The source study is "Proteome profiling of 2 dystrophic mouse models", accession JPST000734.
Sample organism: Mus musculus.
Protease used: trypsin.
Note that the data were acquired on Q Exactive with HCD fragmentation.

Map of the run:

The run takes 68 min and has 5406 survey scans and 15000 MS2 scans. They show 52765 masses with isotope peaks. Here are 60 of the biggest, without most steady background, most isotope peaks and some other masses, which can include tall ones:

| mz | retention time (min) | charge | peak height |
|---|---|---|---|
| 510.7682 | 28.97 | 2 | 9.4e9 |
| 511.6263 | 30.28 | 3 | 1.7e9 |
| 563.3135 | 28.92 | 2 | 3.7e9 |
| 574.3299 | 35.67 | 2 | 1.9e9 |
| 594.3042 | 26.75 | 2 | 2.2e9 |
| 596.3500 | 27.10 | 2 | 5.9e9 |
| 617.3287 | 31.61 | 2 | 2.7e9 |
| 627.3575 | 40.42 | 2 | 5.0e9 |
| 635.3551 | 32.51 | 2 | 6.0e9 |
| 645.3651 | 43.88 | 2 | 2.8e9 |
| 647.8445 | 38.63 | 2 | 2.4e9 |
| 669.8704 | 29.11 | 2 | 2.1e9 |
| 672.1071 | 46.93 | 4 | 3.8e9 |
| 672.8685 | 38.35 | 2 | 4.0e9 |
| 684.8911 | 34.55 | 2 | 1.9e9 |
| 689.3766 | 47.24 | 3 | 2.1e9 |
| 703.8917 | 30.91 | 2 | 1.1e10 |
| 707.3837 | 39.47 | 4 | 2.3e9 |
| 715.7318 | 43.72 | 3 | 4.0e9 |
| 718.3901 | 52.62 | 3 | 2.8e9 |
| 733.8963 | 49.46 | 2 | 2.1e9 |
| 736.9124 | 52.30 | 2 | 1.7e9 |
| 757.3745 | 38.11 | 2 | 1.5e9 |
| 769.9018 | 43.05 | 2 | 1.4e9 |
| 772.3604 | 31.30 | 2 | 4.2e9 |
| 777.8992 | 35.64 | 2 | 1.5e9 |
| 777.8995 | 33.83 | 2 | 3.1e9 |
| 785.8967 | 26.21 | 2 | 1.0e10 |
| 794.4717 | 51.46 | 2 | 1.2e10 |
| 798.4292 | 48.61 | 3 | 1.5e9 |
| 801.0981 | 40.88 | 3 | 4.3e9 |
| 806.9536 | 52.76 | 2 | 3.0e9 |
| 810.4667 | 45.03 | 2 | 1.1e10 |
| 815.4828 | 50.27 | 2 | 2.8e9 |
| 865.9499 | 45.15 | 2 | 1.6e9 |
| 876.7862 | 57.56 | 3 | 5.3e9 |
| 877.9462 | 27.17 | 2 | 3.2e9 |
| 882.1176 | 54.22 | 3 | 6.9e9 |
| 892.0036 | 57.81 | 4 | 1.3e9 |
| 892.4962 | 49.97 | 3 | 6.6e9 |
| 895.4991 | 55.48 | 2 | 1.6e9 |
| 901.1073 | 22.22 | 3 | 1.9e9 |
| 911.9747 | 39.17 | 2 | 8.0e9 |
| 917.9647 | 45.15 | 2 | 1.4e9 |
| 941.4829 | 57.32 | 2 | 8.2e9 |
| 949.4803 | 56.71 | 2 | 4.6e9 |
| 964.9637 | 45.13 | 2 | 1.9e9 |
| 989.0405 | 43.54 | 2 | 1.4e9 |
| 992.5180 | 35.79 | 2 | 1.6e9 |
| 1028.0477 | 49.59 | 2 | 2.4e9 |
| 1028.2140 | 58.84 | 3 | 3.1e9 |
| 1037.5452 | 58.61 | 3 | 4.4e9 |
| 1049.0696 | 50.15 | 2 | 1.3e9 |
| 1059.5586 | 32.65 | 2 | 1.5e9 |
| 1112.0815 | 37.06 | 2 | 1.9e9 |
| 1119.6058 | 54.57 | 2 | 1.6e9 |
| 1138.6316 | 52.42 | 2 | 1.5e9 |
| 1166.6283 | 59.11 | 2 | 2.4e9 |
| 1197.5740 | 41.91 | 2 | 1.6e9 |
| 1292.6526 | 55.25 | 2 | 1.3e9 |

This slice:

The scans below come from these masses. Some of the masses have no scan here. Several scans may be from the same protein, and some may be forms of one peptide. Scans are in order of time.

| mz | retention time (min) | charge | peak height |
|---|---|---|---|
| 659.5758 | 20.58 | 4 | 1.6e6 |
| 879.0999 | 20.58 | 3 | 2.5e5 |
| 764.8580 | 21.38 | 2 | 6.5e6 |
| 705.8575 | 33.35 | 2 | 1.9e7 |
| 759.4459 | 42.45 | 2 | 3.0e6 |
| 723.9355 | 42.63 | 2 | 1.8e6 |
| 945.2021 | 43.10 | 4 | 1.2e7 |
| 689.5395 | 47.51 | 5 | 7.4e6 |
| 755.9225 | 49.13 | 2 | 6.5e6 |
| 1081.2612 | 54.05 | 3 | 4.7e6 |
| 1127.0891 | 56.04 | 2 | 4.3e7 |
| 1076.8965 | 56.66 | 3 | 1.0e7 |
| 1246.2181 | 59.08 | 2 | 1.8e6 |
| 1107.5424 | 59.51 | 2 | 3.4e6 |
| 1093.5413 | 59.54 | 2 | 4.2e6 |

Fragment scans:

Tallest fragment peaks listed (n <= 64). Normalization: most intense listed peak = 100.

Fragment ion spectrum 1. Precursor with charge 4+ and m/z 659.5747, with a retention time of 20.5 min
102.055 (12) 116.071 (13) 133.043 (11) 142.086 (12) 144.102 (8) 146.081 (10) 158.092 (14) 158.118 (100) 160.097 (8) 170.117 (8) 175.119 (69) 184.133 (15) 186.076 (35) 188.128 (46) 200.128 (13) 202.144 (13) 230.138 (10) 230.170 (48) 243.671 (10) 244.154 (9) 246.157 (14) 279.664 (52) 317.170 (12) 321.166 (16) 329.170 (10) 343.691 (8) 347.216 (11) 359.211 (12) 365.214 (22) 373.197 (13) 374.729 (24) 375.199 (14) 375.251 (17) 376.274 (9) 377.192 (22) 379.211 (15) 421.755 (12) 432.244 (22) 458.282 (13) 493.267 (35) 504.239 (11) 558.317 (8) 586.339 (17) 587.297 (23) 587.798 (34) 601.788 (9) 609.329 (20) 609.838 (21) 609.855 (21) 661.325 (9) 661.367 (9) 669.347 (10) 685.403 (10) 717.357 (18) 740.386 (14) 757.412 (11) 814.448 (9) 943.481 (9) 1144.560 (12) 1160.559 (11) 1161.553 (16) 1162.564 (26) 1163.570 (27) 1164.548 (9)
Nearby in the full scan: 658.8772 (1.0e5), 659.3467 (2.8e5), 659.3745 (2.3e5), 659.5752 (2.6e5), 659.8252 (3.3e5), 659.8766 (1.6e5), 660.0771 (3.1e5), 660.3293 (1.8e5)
Best match: [TMT6plex]-RGDAGALDGC[Carbamidomethyl]PTQEDDTK[TMT6plex]DR
How sure: 0.90
Source protein: AHNAK nucleoprotein 2 (Ahnak2, A0A7N9VR94)
Fragment matches:
  102.055 immonium E
  133.043 immonium C(cam)
  158.092 y1-NH3
  175.119 y1
  230.170 tag ion
  279.664 b3++
  343.691 b5++
  374.729 y4++
  379.211 b6++
  432.244 y5++
  493.267 b8++
  558.317 b3
  601.788 b10++
  669.347 b5-NH3
  717.357 y10++
  740.386 b6-NH3
  757.412 b6

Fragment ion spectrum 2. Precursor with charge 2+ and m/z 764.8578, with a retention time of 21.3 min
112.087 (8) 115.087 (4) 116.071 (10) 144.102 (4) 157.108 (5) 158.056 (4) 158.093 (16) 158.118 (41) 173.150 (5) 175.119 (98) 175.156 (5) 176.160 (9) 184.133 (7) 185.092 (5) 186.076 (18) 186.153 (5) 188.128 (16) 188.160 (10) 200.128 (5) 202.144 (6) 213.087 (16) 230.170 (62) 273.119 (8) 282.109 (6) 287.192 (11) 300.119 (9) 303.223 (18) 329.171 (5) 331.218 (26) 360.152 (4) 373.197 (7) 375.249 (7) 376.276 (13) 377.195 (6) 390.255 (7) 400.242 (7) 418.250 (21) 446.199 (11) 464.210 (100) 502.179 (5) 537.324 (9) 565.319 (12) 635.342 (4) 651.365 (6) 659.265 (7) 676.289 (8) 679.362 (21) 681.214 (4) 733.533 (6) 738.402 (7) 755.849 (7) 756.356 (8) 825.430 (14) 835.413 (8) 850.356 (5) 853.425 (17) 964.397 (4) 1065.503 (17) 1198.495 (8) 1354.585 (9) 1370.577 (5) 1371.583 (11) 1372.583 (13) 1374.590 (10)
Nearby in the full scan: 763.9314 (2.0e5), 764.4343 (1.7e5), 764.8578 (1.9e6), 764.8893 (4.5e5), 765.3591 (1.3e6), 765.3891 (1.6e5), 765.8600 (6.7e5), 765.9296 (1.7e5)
Best match: [TMT6plex]-TSFNSSPDSSDR
How sure: 0.99
Source protein: Connector enhancer of kinase suppressor of Ras 1 (Cnksr1, A2A9K7)
Fragment matches:
  112.087 immonium R-NH3
  157.108 y1-H2O
  158.093 y1-NH3
  175.119 y1
  185.092 SP internal
  213.087 PD internal
  230.170 tag ion
  273.119 y2-NH3
  282.109 SPD-H2O internal
  300.119 SPD internal
  303.223 a1
  331.218 b1
  360.152 y3-NH3
  390.255 a2
  400.242 b2-H2O
  418.250 b2
  446.199 y4-H2O
  464.210 y4
  502.179 PDSSD internal
  537.324 a3
  565.319 b3
  651.365 a4
  659.265 y6-NH3
  676.289 y6
  679.362 b4
  755.849 parent-H2O++
  756.356 parent-H2O++ M+1
  825.430 a6
  835.413 b6-H2O
  850.356 y8
  853.425 b6
  964.397 y9
  1065.503 b8
  1198.495 y11
  1354.585 b11

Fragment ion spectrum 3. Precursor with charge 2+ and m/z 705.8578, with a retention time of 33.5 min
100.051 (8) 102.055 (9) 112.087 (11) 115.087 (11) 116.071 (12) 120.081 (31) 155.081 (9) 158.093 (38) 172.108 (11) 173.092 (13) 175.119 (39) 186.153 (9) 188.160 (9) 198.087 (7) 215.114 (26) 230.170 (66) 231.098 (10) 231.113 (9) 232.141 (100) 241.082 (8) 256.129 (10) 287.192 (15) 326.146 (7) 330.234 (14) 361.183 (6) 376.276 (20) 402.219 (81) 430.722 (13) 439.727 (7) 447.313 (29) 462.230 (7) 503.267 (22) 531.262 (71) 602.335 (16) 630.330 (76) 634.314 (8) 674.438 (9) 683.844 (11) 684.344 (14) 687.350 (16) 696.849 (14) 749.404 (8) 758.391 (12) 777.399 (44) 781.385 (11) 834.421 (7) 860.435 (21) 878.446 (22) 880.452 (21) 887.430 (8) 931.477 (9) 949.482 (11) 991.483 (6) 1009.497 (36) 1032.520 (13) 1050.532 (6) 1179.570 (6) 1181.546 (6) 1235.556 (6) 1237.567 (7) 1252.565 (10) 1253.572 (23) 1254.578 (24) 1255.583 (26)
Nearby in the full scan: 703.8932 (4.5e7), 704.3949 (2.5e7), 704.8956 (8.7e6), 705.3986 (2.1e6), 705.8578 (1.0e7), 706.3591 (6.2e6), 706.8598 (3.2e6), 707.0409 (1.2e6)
Best match: [TMT6plex]-GDEVFTATEGR
How sure: 0.99
Source protein: Myosin-binding protein C, fast-type (Mybpc2, Q5XKE0)
Fragment matches:
  102.055 immonium E
  112.087 immonium R-NH3
  120.081 immonium F
  155.081 TA-H2O internal
  158.093 y1-NH3
  173.092 TA internal
  175.119 y1
  215.114 y2-NH3
  230.170 tag ion
  231.098 TE internal
  232.141 y2
  287.192 b1
  361.183 y3
  402.219 b2
  462.230 y4
  503.267 a3
  531.262 b3
  602.335 a4
  630.330 b4
  634.314 y6
  696.849 parent-H2O++
  749.404 a5
  777.399 b5
  781.385 y7
  860.435 b6-H2O
  878.446 b6
  880.452 y8
  931.477 b7-H2O
  949.482 b7
  991.483 y9-H2O
  1009.497 y9
  1032.520 b8-H2O
  1050.532 b8
  1179.570 b9

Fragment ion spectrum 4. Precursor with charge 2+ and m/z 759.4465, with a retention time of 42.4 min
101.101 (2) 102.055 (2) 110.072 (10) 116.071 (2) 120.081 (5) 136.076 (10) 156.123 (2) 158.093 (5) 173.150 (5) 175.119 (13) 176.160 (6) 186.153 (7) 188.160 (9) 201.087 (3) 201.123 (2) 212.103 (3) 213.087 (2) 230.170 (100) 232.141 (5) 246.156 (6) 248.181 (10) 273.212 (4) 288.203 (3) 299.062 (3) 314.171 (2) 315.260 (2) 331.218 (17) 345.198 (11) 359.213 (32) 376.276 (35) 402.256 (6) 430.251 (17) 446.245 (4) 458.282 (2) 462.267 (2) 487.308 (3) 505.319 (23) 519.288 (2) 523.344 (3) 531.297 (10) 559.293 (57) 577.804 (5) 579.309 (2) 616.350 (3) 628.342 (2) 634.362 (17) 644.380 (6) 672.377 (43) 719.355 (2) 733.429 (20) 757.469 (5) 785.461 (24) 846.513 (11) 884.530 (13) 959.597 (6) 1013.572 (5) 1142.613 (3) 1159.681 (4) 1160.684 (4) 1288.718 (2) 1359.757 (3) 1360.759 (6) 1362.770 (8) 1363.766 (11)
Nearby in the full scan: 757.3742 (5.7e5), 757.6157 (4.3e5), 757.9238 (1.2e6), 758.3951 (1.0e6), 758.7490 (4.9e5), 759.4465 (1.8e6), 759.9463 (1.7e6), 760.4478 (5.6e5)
Best match: [TMT6plex]-EAELIVEEK[TMT6plex]
How sure: 0.99
Source protein: Myosin-binding protein C, fast-type (Mybpc2, Q5XKE0)
Fragment matches:
  102.055 immonium E
  201.087 AE internal
  230.170 tag ion
  314.171 AEL internal
  331.218 a1
  359.213 b1
  376.276 y1
  402.256 a2
  430.251 b2
  487.308 y2-H2O
  505.319 y2
  531.297 a3
  559.293 b3
  616.350 y3-H2O
  634.362 y3
  644.380 a4
  672.377 b4
  733.429 y4
  757.469 a5
  785.461 b5
  846.513 y5
  884.530 b6
  959.597 y6
  1013.572 b7
  1142.613 b8
  1159.681 y8
  1160.684 y8 M+1

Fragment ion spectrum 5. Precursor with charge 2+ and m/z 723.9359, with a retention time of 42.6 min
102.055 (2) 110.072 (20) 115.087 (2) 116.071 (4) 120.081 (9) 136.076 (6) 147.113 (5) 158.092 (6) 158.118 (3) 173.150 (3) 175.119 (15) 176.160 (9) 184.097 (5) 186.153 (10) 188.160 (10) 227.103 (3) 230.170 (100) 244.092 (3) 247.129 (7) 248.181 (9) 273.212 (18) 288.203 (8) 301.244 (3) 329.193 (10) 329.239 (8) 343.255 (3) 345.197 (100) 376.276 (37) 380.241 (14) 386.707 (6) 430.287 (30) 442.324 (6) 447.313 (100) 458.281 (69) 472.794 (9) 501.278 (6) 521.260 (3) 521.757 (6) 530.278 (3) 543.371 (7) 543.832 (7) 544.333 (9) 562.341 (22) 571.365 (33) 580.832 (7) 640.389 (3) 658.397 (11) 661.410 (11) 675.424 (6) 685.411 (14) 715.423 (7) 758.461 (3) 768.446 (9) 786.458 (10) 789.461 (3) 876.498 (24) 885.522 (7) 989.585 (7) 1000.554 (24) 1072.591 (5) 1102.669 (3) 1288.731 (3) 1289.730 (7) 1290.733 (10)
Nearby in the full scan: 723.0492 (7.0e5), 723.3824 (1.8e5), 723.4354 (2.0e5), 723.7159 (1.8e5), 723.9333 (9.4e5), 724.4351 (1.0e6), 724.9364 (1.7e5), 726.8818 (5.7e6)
Best match: [TMT6plex]-DIISQVDAK[TMT6plex]
How sure: 0.99
Source protein: Rho guanine nucleotide exchange factor 18 (Arhgef18, Q6P9R4)
Fragment matches:
  230.170 tag ion
  345.197 b1
  376.276 y1
  430.287 a2
  447.313 y2
  458.281 b2
  543.371 a3
  544.333 y3-H2O
  562.341 y3
  571.365 b3
  640.389 b4-H2O
  658.397 b4
  661.410 y4
  715.423 parent-NH3++
  758.461 a5
  768.446 b5-H2O
  786.458 b5
  789.461 y5
  876.498 y6
  885.522 b6
  989.585 y7
  1000.554 b7
  1102.669 y8

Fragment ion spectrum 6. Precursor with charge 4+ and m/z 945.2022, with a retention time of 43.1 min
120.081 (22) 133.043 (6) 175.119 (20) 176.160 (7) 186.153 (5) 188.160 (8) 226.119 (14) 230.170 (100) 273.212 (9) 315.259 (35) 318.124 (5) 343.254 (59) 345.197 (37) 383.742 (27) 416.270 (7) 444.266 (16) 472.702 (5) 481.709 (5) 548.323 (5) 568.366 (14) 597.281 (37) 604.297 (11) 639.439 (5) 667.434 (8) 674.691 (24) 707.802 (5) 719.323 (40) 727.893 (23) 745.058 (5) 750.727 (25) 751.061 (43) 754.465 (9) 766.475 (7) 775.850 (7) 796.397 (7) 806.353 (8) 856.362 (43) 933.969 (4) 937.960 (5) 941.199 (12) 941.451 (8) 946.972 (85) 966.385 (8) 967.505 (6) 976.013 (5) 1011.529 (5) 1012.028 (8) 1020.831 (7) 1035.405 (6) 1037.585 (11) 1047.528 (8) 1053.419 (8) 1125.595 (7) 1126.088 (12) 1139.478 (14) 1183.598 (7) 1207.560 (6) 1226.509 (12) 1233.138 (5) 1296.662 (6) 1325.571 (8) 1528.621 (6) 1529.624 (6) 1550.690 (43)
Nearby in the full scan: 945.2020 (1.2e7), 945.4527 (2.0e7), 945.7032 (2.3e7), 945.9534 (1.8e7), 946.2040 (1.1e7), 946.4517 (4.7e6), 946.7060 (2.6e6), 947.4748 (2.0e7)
Best match: [TMT6plex]-DVC[Carbamidomethyl]DSC[Carbamidomethyl]SFNVDVEAPRQDSSGQSLESFK[TMT6plex]R
How sure: 0.99
Source protein: Myosin-binding protein C, fast-type (Mybpc2, Q5XKE0)
Fragment matches:
  120.081 immonium F
  133.043 immonium C(cam)
  175.119 y1
  230.170 tag ion
  345.197 b1
  383.742 y4++
  416.270 a2
  444.266 b2
  548.323 y7++
  604.297 b3
  674.691 y16+++
  719.323 b4
  727.893 y11++
  750.727 y18+++
  751.061 y18+++ M+1
  766.475 y4
  806.353 b5
  966.385 b6
  967.505 y15-NH3++
  976.013 y15++
  1011.529 y16++
  1012.028 y16++ M+1
  1035.405 b7-H2O
  1053.419 b7
  1125.595 y18++
  1126.088 y18++ M+1
  1528.621 b11
  1529.624 b11 M+1

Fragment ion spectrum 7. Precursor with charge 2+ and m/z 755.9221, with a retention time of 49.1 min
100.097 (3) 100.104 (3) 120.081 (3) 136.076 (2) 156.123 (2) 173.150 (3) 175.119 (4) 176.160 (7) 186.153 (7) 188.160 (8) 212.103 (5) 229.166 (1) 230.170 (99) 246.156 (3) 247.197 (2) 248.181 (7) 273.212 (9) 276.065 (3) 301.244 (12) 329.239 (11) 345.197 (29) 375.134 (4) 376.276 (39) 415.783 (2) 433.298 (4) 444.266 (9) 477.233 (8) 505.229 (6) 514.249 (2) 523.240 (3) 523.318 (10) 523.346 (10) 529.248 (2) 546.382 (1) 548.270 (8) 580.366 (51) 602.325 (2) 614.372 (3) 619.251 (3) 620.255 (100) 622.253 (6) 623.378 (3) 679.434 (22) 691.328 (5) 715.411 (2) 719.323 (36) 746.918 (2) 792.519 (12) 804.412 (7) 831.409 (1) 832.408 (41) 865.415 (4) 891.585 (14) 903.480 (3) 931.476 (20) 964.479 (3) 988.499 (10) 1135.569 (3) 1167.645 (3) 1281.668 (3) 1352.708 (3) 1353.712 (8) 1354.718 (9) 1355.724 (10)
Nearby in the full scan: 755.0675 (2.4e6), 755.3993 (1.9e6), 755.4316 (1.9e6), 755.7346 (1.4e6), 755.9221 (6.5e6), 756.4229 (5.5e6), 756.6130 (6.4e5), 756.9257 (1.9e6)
Best match: [TMT6plex]-DC[Carbamidomethyl]DVLVGFK[TMT6plex]
How sure: 0.99
Source protein: Serine incorporator 3 (Serinc3, Q9QZI9)
Fragment matches:
  120.081 immonium F
  230.170 tag ion
  276.065 C[Carbamidomethyl]D internal
  345.197 b1
  375.134 C[Carbamidomethyl]DV internal
  376.276 y1
  477.233 a2
  505.229 b2
  523.346 y2
  580.366 y3
  620.255 b3
  679.434 y4
  691.328 a4
  719.323 b4
  746.918 parent-H2O++
  792.519 y5
  804.412 a5
  832.408 b5
  891.585 y6
  903.480 a6
  931.476 b6
  988.499 b7
  1135.569 b8

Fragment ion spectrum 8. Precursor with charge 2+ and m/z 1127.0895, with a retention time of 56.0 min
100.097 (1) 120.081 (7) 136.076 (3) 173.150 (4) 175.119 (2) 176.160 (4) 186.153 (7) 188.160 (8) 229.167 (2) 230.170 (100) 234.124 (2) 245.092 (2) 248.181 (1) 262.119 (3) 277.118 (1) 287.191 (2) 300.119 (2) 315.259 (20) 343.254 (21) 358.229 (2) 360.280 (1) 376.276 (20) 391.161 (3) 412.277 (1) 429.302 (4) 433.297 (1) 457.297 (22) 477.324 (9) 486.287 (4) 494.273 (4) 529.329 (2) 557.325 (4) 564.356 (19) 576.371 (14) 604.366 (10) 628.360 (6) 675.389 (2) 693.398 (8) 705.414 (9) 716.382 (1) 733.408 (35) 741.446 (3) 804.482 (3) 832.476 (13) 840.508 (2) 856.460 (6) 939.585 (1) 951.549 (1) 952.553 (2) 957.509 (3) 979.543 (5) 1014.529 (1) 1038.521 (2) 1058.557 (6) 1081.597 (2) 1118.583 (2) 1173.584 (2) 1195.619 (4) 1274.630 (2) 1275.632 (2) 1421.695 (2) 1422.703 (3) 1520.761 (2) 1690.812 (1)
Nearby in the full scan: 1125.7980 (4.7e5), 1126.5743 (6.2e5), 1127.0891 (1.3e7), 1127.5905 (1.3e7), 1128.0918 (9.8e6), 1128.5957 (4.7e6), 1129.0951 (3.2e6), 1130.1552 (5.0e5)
Best match: [TMT6plex]-INFEVFTDTTYESTK[TMT6plex]
How sure: 0.99
Source protein: Myosin-binding protein C, fast-type (Mybpc2, Q5XKE0)
Fragment matches:
  120.081 immonium F
  136.076 immonium Y
  230.170 tag ion
  234.124 NF-CO internal
  262.119 NF internal
  277.118 FE internal
  315.259 a1
  343.254 b1
  376.276 y1
  391.161 NFE internal
  429.302 a2
  457.297 b2
  477.324 y2
  564.356 y3
  576.371 a3
  604.366 b3
  675.389 y4-H2O
  693.398 y4
  705.414 a4
  716.382 b4-NH3
  733.408 b4
  804.482 a5
  832.476 b5
  856.460 y5
  951.549 a6
  957.509 y6
  979.543 b6
  1058.557 y7
  1118.583 parent-NH3++
  1173.584 y8
  1195.619 b8
  1274.630 y9
  1275.632 y9 M+1
  1421.695 y10
  1520.761 y11

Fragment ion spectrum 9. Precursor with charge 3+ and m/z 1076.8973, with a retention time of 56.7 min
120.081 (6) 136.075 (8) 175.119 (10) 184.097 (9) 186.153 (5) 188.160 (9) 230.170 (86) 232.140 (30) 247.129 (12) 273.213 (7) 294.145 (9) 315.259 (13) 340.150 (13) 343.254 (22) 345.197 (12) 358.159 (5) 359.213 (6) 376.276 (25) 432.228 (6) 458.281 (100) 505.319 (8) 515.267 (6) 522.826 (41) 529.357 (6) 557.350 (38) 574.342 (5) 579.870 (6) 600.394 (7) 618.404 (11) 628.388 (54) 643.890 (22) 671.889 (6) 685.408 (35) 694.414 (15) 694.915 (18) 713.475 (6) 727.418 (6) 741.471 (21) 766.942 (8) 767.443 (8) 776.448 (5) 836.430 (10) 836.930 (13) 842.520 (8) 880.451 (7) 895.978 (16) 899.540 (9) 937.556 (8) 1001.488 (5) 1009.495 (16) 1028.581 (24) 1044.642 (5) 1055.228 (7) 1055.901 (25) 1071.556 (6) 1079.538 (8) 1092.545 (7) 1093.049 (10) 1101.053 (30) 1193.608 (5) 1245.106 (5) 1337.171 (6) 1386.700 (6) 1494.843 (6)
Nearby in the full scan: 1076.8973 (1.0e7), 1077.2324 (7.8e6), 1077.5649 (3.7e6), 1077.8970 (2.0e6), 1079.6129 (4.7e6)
Compared with scan 3, the neutral mass is about 1817.97 Da heavier. Shared peaks include scan 3's y1, y2, y8 and y9.
Best match: [TMT6plex]-LDVAITGEPPPTATWLRGDEVFTATEGR
How sure: 0.90
Source protein: Myosin-binding protein C, fast-type (Mybpc2, Q5XKE0)
Fragment matches:
  120.081 immonium F
  175.119 y1
  230.170 tag ion
  232.140 y2
  315.259 a1
  343.254 b1
  458.281 b2
  529.357 a3
  557.350 b3
  600.394 a4
  628.388 b4
  713.475 a5
  741.471 b5
  842.520 b6
  880.451 y8
  899.540 b7
  1009.495 y9
  1028.581 b8
  1092.545 y20-NH3++
  1093.049 y20-NH3++ M+1
  1101.053 y20++

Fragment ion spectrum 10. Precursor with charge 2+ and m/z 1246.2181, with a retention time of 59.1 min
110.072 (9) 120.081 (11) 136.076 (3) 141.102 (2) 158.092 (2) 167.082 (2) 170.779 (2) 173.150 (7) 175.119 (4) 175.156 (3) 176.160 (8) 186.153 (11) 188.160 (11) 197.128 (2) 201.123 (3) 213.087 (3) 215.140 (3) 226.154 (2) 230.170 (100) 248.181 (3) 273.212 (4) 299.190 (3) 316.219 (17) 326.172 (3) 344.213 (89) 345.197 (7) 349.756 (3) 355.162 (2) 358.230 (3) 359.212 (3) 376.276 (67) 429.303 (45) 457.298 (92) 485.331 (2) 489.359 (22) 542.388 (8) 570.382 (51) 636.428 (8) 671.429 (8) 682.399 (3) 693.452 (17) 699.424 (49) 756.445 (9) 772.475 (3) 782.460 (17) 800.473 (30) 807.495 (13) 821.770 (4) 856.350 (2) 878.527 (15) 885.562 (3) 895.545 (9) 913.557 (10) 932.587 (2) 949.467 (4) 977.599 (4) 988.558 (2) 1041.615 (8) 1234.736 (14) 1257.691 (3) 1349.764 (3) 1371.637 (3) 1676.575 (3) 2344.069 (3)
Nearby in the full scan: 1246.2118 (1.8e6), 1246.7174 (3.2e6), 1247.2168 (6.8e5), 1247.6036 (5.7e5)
Best match: [TMT6plex]-NLIETIQTN[Deamidated]GSLVANGFLK[TMT6plex]
How sure: 0.90
Source protein: Trifunctional purine biosynthetic protein adenosine-3 (Gart, Q64737)
Fragment matches:
  120.081 immonium F
  197.128 TI-H2O internal
  201.123 SL internal
  215.140 TI internal
  230.170 tag ion
  316.219 a1
  344.213 b1
  376.276 y1
  429.303 a2
  457.298 b2
  489.359 y2
  542.388 a3
  570.382 b3
  636.428 y3
  671.429 a4
  682.399 b4-NH3
  693.452 y4
  699.424 b4
  772.475 a5
  782.460 b5-H2O
  800.473 b5
  807.495 y5
  878.527 y6
  885.562 a6
  895.545 b6-H2O
  913.557 b6
  977.599 y7
  1041.615 b7
  1234.736 y10
  1257.691 b9
  1349.764 y11

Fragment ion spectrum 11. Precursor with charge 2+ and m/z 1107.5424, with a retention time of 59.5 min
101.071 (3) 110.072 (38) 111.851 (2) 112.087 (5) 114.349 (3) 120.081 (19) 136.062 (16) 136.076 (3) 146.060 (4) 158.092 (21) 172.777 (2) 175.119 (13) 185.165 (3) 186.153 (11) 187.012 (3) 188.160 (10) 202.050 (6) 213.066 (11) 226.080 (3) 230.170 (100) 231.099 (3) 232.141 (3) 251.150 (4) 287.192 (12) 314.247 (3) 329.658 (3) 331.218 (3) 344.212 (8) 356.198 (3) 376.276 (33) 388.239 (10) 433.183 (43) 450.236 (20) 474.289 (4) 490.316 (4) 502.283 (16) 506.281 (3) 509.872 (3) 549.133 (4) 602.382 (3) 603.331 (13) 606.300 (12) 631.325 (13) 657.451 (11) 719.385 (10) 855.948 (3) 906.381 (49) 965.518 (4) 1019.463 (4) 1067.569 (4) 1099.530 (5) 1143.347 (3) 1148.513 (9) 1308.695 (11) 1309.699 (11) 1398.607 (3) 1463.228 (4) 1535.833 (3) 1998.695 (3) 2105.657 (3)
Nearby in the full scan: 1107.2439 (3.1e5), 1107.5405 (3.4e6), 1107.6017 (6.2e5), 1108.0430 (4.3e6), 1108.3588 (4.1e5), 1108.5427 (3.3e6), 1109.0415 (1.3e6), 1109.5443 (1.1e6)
Best match: [TMT6plex]-GTNEC[Carbamidomethyl]DIETFVLGVW[Dioxidation]GR
How sure: 0.90
Source protein: Tubulointerstitial nephritis antigen-like (Tinagl1, Q99JR5)
Fragment matches:
  112.087 immonium R-NH3
  120.081 immonium F
  158.092 y1-NH3
  175.119 y1
  230.170 tag ion
  232.141 y2
  287.192 b1
  388.239 b2
  433.183 y3-NH3
  474.289 a3
  502.283 b3
  603.331 a4
  606.300 y5
  631.325 b4
  719.385 y6
  906.381 b6
  965.518 y8
  1019.463 b7
  1148.513 b8
  1308.695 y11
  1309.699 y11 M+1

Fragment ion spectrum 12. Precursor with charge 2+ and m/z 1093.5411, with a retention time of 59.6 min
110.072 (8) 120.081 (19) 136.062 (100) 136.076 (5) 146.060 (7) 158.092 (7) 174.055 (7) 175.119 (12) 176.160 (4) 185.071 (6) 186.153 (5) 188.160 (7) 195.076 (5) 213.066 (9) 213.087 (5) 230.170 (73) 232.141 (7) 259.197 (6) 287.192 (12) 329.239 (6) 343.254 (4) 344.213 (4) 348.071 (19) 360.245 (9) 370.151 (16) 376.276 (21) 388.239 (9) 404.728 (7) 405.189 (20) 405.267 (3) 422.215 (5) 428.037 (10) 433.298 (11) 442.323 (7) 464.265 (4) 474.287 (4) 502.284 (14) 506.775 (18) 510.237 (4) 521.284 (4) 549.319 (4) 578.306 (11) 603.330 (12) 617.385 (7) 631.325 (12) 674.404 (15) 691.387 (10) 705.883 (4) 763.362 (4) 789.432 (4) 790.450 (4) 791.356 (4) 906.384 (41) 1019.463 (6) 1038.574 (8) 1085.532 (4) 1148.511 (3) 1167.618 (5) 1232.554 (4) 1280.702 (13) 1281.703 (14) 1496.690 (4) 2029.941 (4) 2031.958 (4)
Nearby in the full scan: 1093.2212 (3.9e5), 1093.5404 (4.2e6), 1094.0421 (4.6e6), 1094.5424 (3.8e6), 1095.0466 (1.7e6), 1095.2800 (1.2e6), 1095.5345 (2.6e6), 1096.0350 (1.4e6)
Relative to scan 11, the neutral mass is about 28.00 Da lighter. Shared peaks include that scan's b2, b3, b4, b6, b7, b8, y1 and y2. Moved by the same mass: scan 11's y5 to 578.306, y6 to 691.387, y11 to 1280.702.
Best match: [TMT6plex]-GTNEC[Carbamidomethyl]DIETFVLGVW[Trp->Kynurenin]GR
How sure: 0.90
Source protein: Tubulointerstitial nephritis antigen-like (Tinagl1, Q99JR5)
Fragment matches:
  120.081 immonium F
  158.092 y1-NH3
  175.119 y1
  230.170 tag ion
  232.141 y2
  259.197 a1
  287.192 b1
  360.245 a2
  388.239 b2
  405.189 y3-NH3
  422.215 y3
  474.287 a3
  502.284 b3
  521.284 y4
  578.306 y5
  603.330 a4
  631.325 b4
  691.387 y6
  763.362 a5
  790.450 y7
  791.356 b5
  906.384 b6
  1019.463 b7
  1038.574 y9
  1148.511 b8
  1167.618 y10
  1280.702 y11
  1281.703 y11 M+1

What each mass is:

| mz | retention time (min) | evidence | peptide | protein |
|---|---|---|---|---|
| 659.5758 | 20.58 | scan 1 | [TMT6plex]-RGDAGALDGC[Carbamidomethyl]PTQEDDTK[TMT6plex]DR | Ahnak2 |
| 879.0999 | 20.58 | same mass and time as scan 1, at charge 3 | [TMT6plex]-RGDAGALDGC[Carbamidomethyl]PTQEDDTK[TMT6plex]DR | Ahnak2 |
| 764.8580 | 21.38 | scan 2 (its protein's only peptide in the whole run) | [TMT6plex]-TSFNSSPDSSDR | Cnksr1 (rests on one peptide) |
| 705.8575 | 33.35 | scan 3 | [TMT6plex]-GDEVFTATEGR | Mybpc2 |
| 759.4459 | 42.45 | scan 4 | [TMT6plex]-EAELIVEEK[TMT6plex] | Mybpc2 |
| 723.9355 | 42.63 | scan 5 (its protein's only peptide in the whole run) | [TMT6plex]-DIISQVDAK[TMT6plex] | Arhgef18 (rests on one peptide) |
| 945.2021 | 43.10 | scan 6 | [TMT6plex]-DVC[Carbamidomethyl]DSC[Carbamidomethyl]SFNVDVEAPRQDSSGQSLESFK[TMT6plex]R | Mybpc2 |
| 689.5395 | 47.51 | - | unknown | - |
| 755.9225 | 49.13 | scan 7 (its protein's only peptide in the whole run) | [TMT6plex]-DC[Carbamidomethyl]DVLVGFK[TMT6plex] | Serinc3 (rests on one peptide) |
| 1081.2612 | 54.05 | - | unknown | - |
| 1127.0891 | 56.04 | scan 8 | [TMT6plex]-INFEVFTDTTYESTK[TMT6plex] | Mybpc2 |
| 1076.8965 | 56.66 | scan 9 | [TMT6plex]-LDVAITGEPPPTATWLRGDEVFTATEGR | Mybpc2 |
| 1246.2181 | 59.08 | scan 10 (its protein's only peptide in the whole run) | [TMT6plex]-NLIETIQTN[Deamidated]GSLVANGFLK[TMT6plex] | Gart (rests on one peptide) |
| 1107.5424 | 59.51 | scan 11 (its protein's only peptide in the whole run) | [TMT6plex]-GTNEC[Carbamidomethyl]DIETFVLGVW[Dioxidation]GR | Tinagl1 (rests on one peptide) |
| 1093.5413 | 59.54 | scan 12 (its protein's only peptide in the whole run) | [TMT6plex]-GTNEC[Carbamidomethyl]DIETFVLGVW[Trp->Kynurenin]GR | Tinagl1 (rests on one peptide) |

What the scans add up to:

- Scans 3, 4, 6, 8 and 9: 5 peptides of Myosin-binding protein C, fast-type (Mybpc2, Q5XKE0). These scans cover residues 138-166, 424-432, 559-586 and 683-697 of its 1136 residues.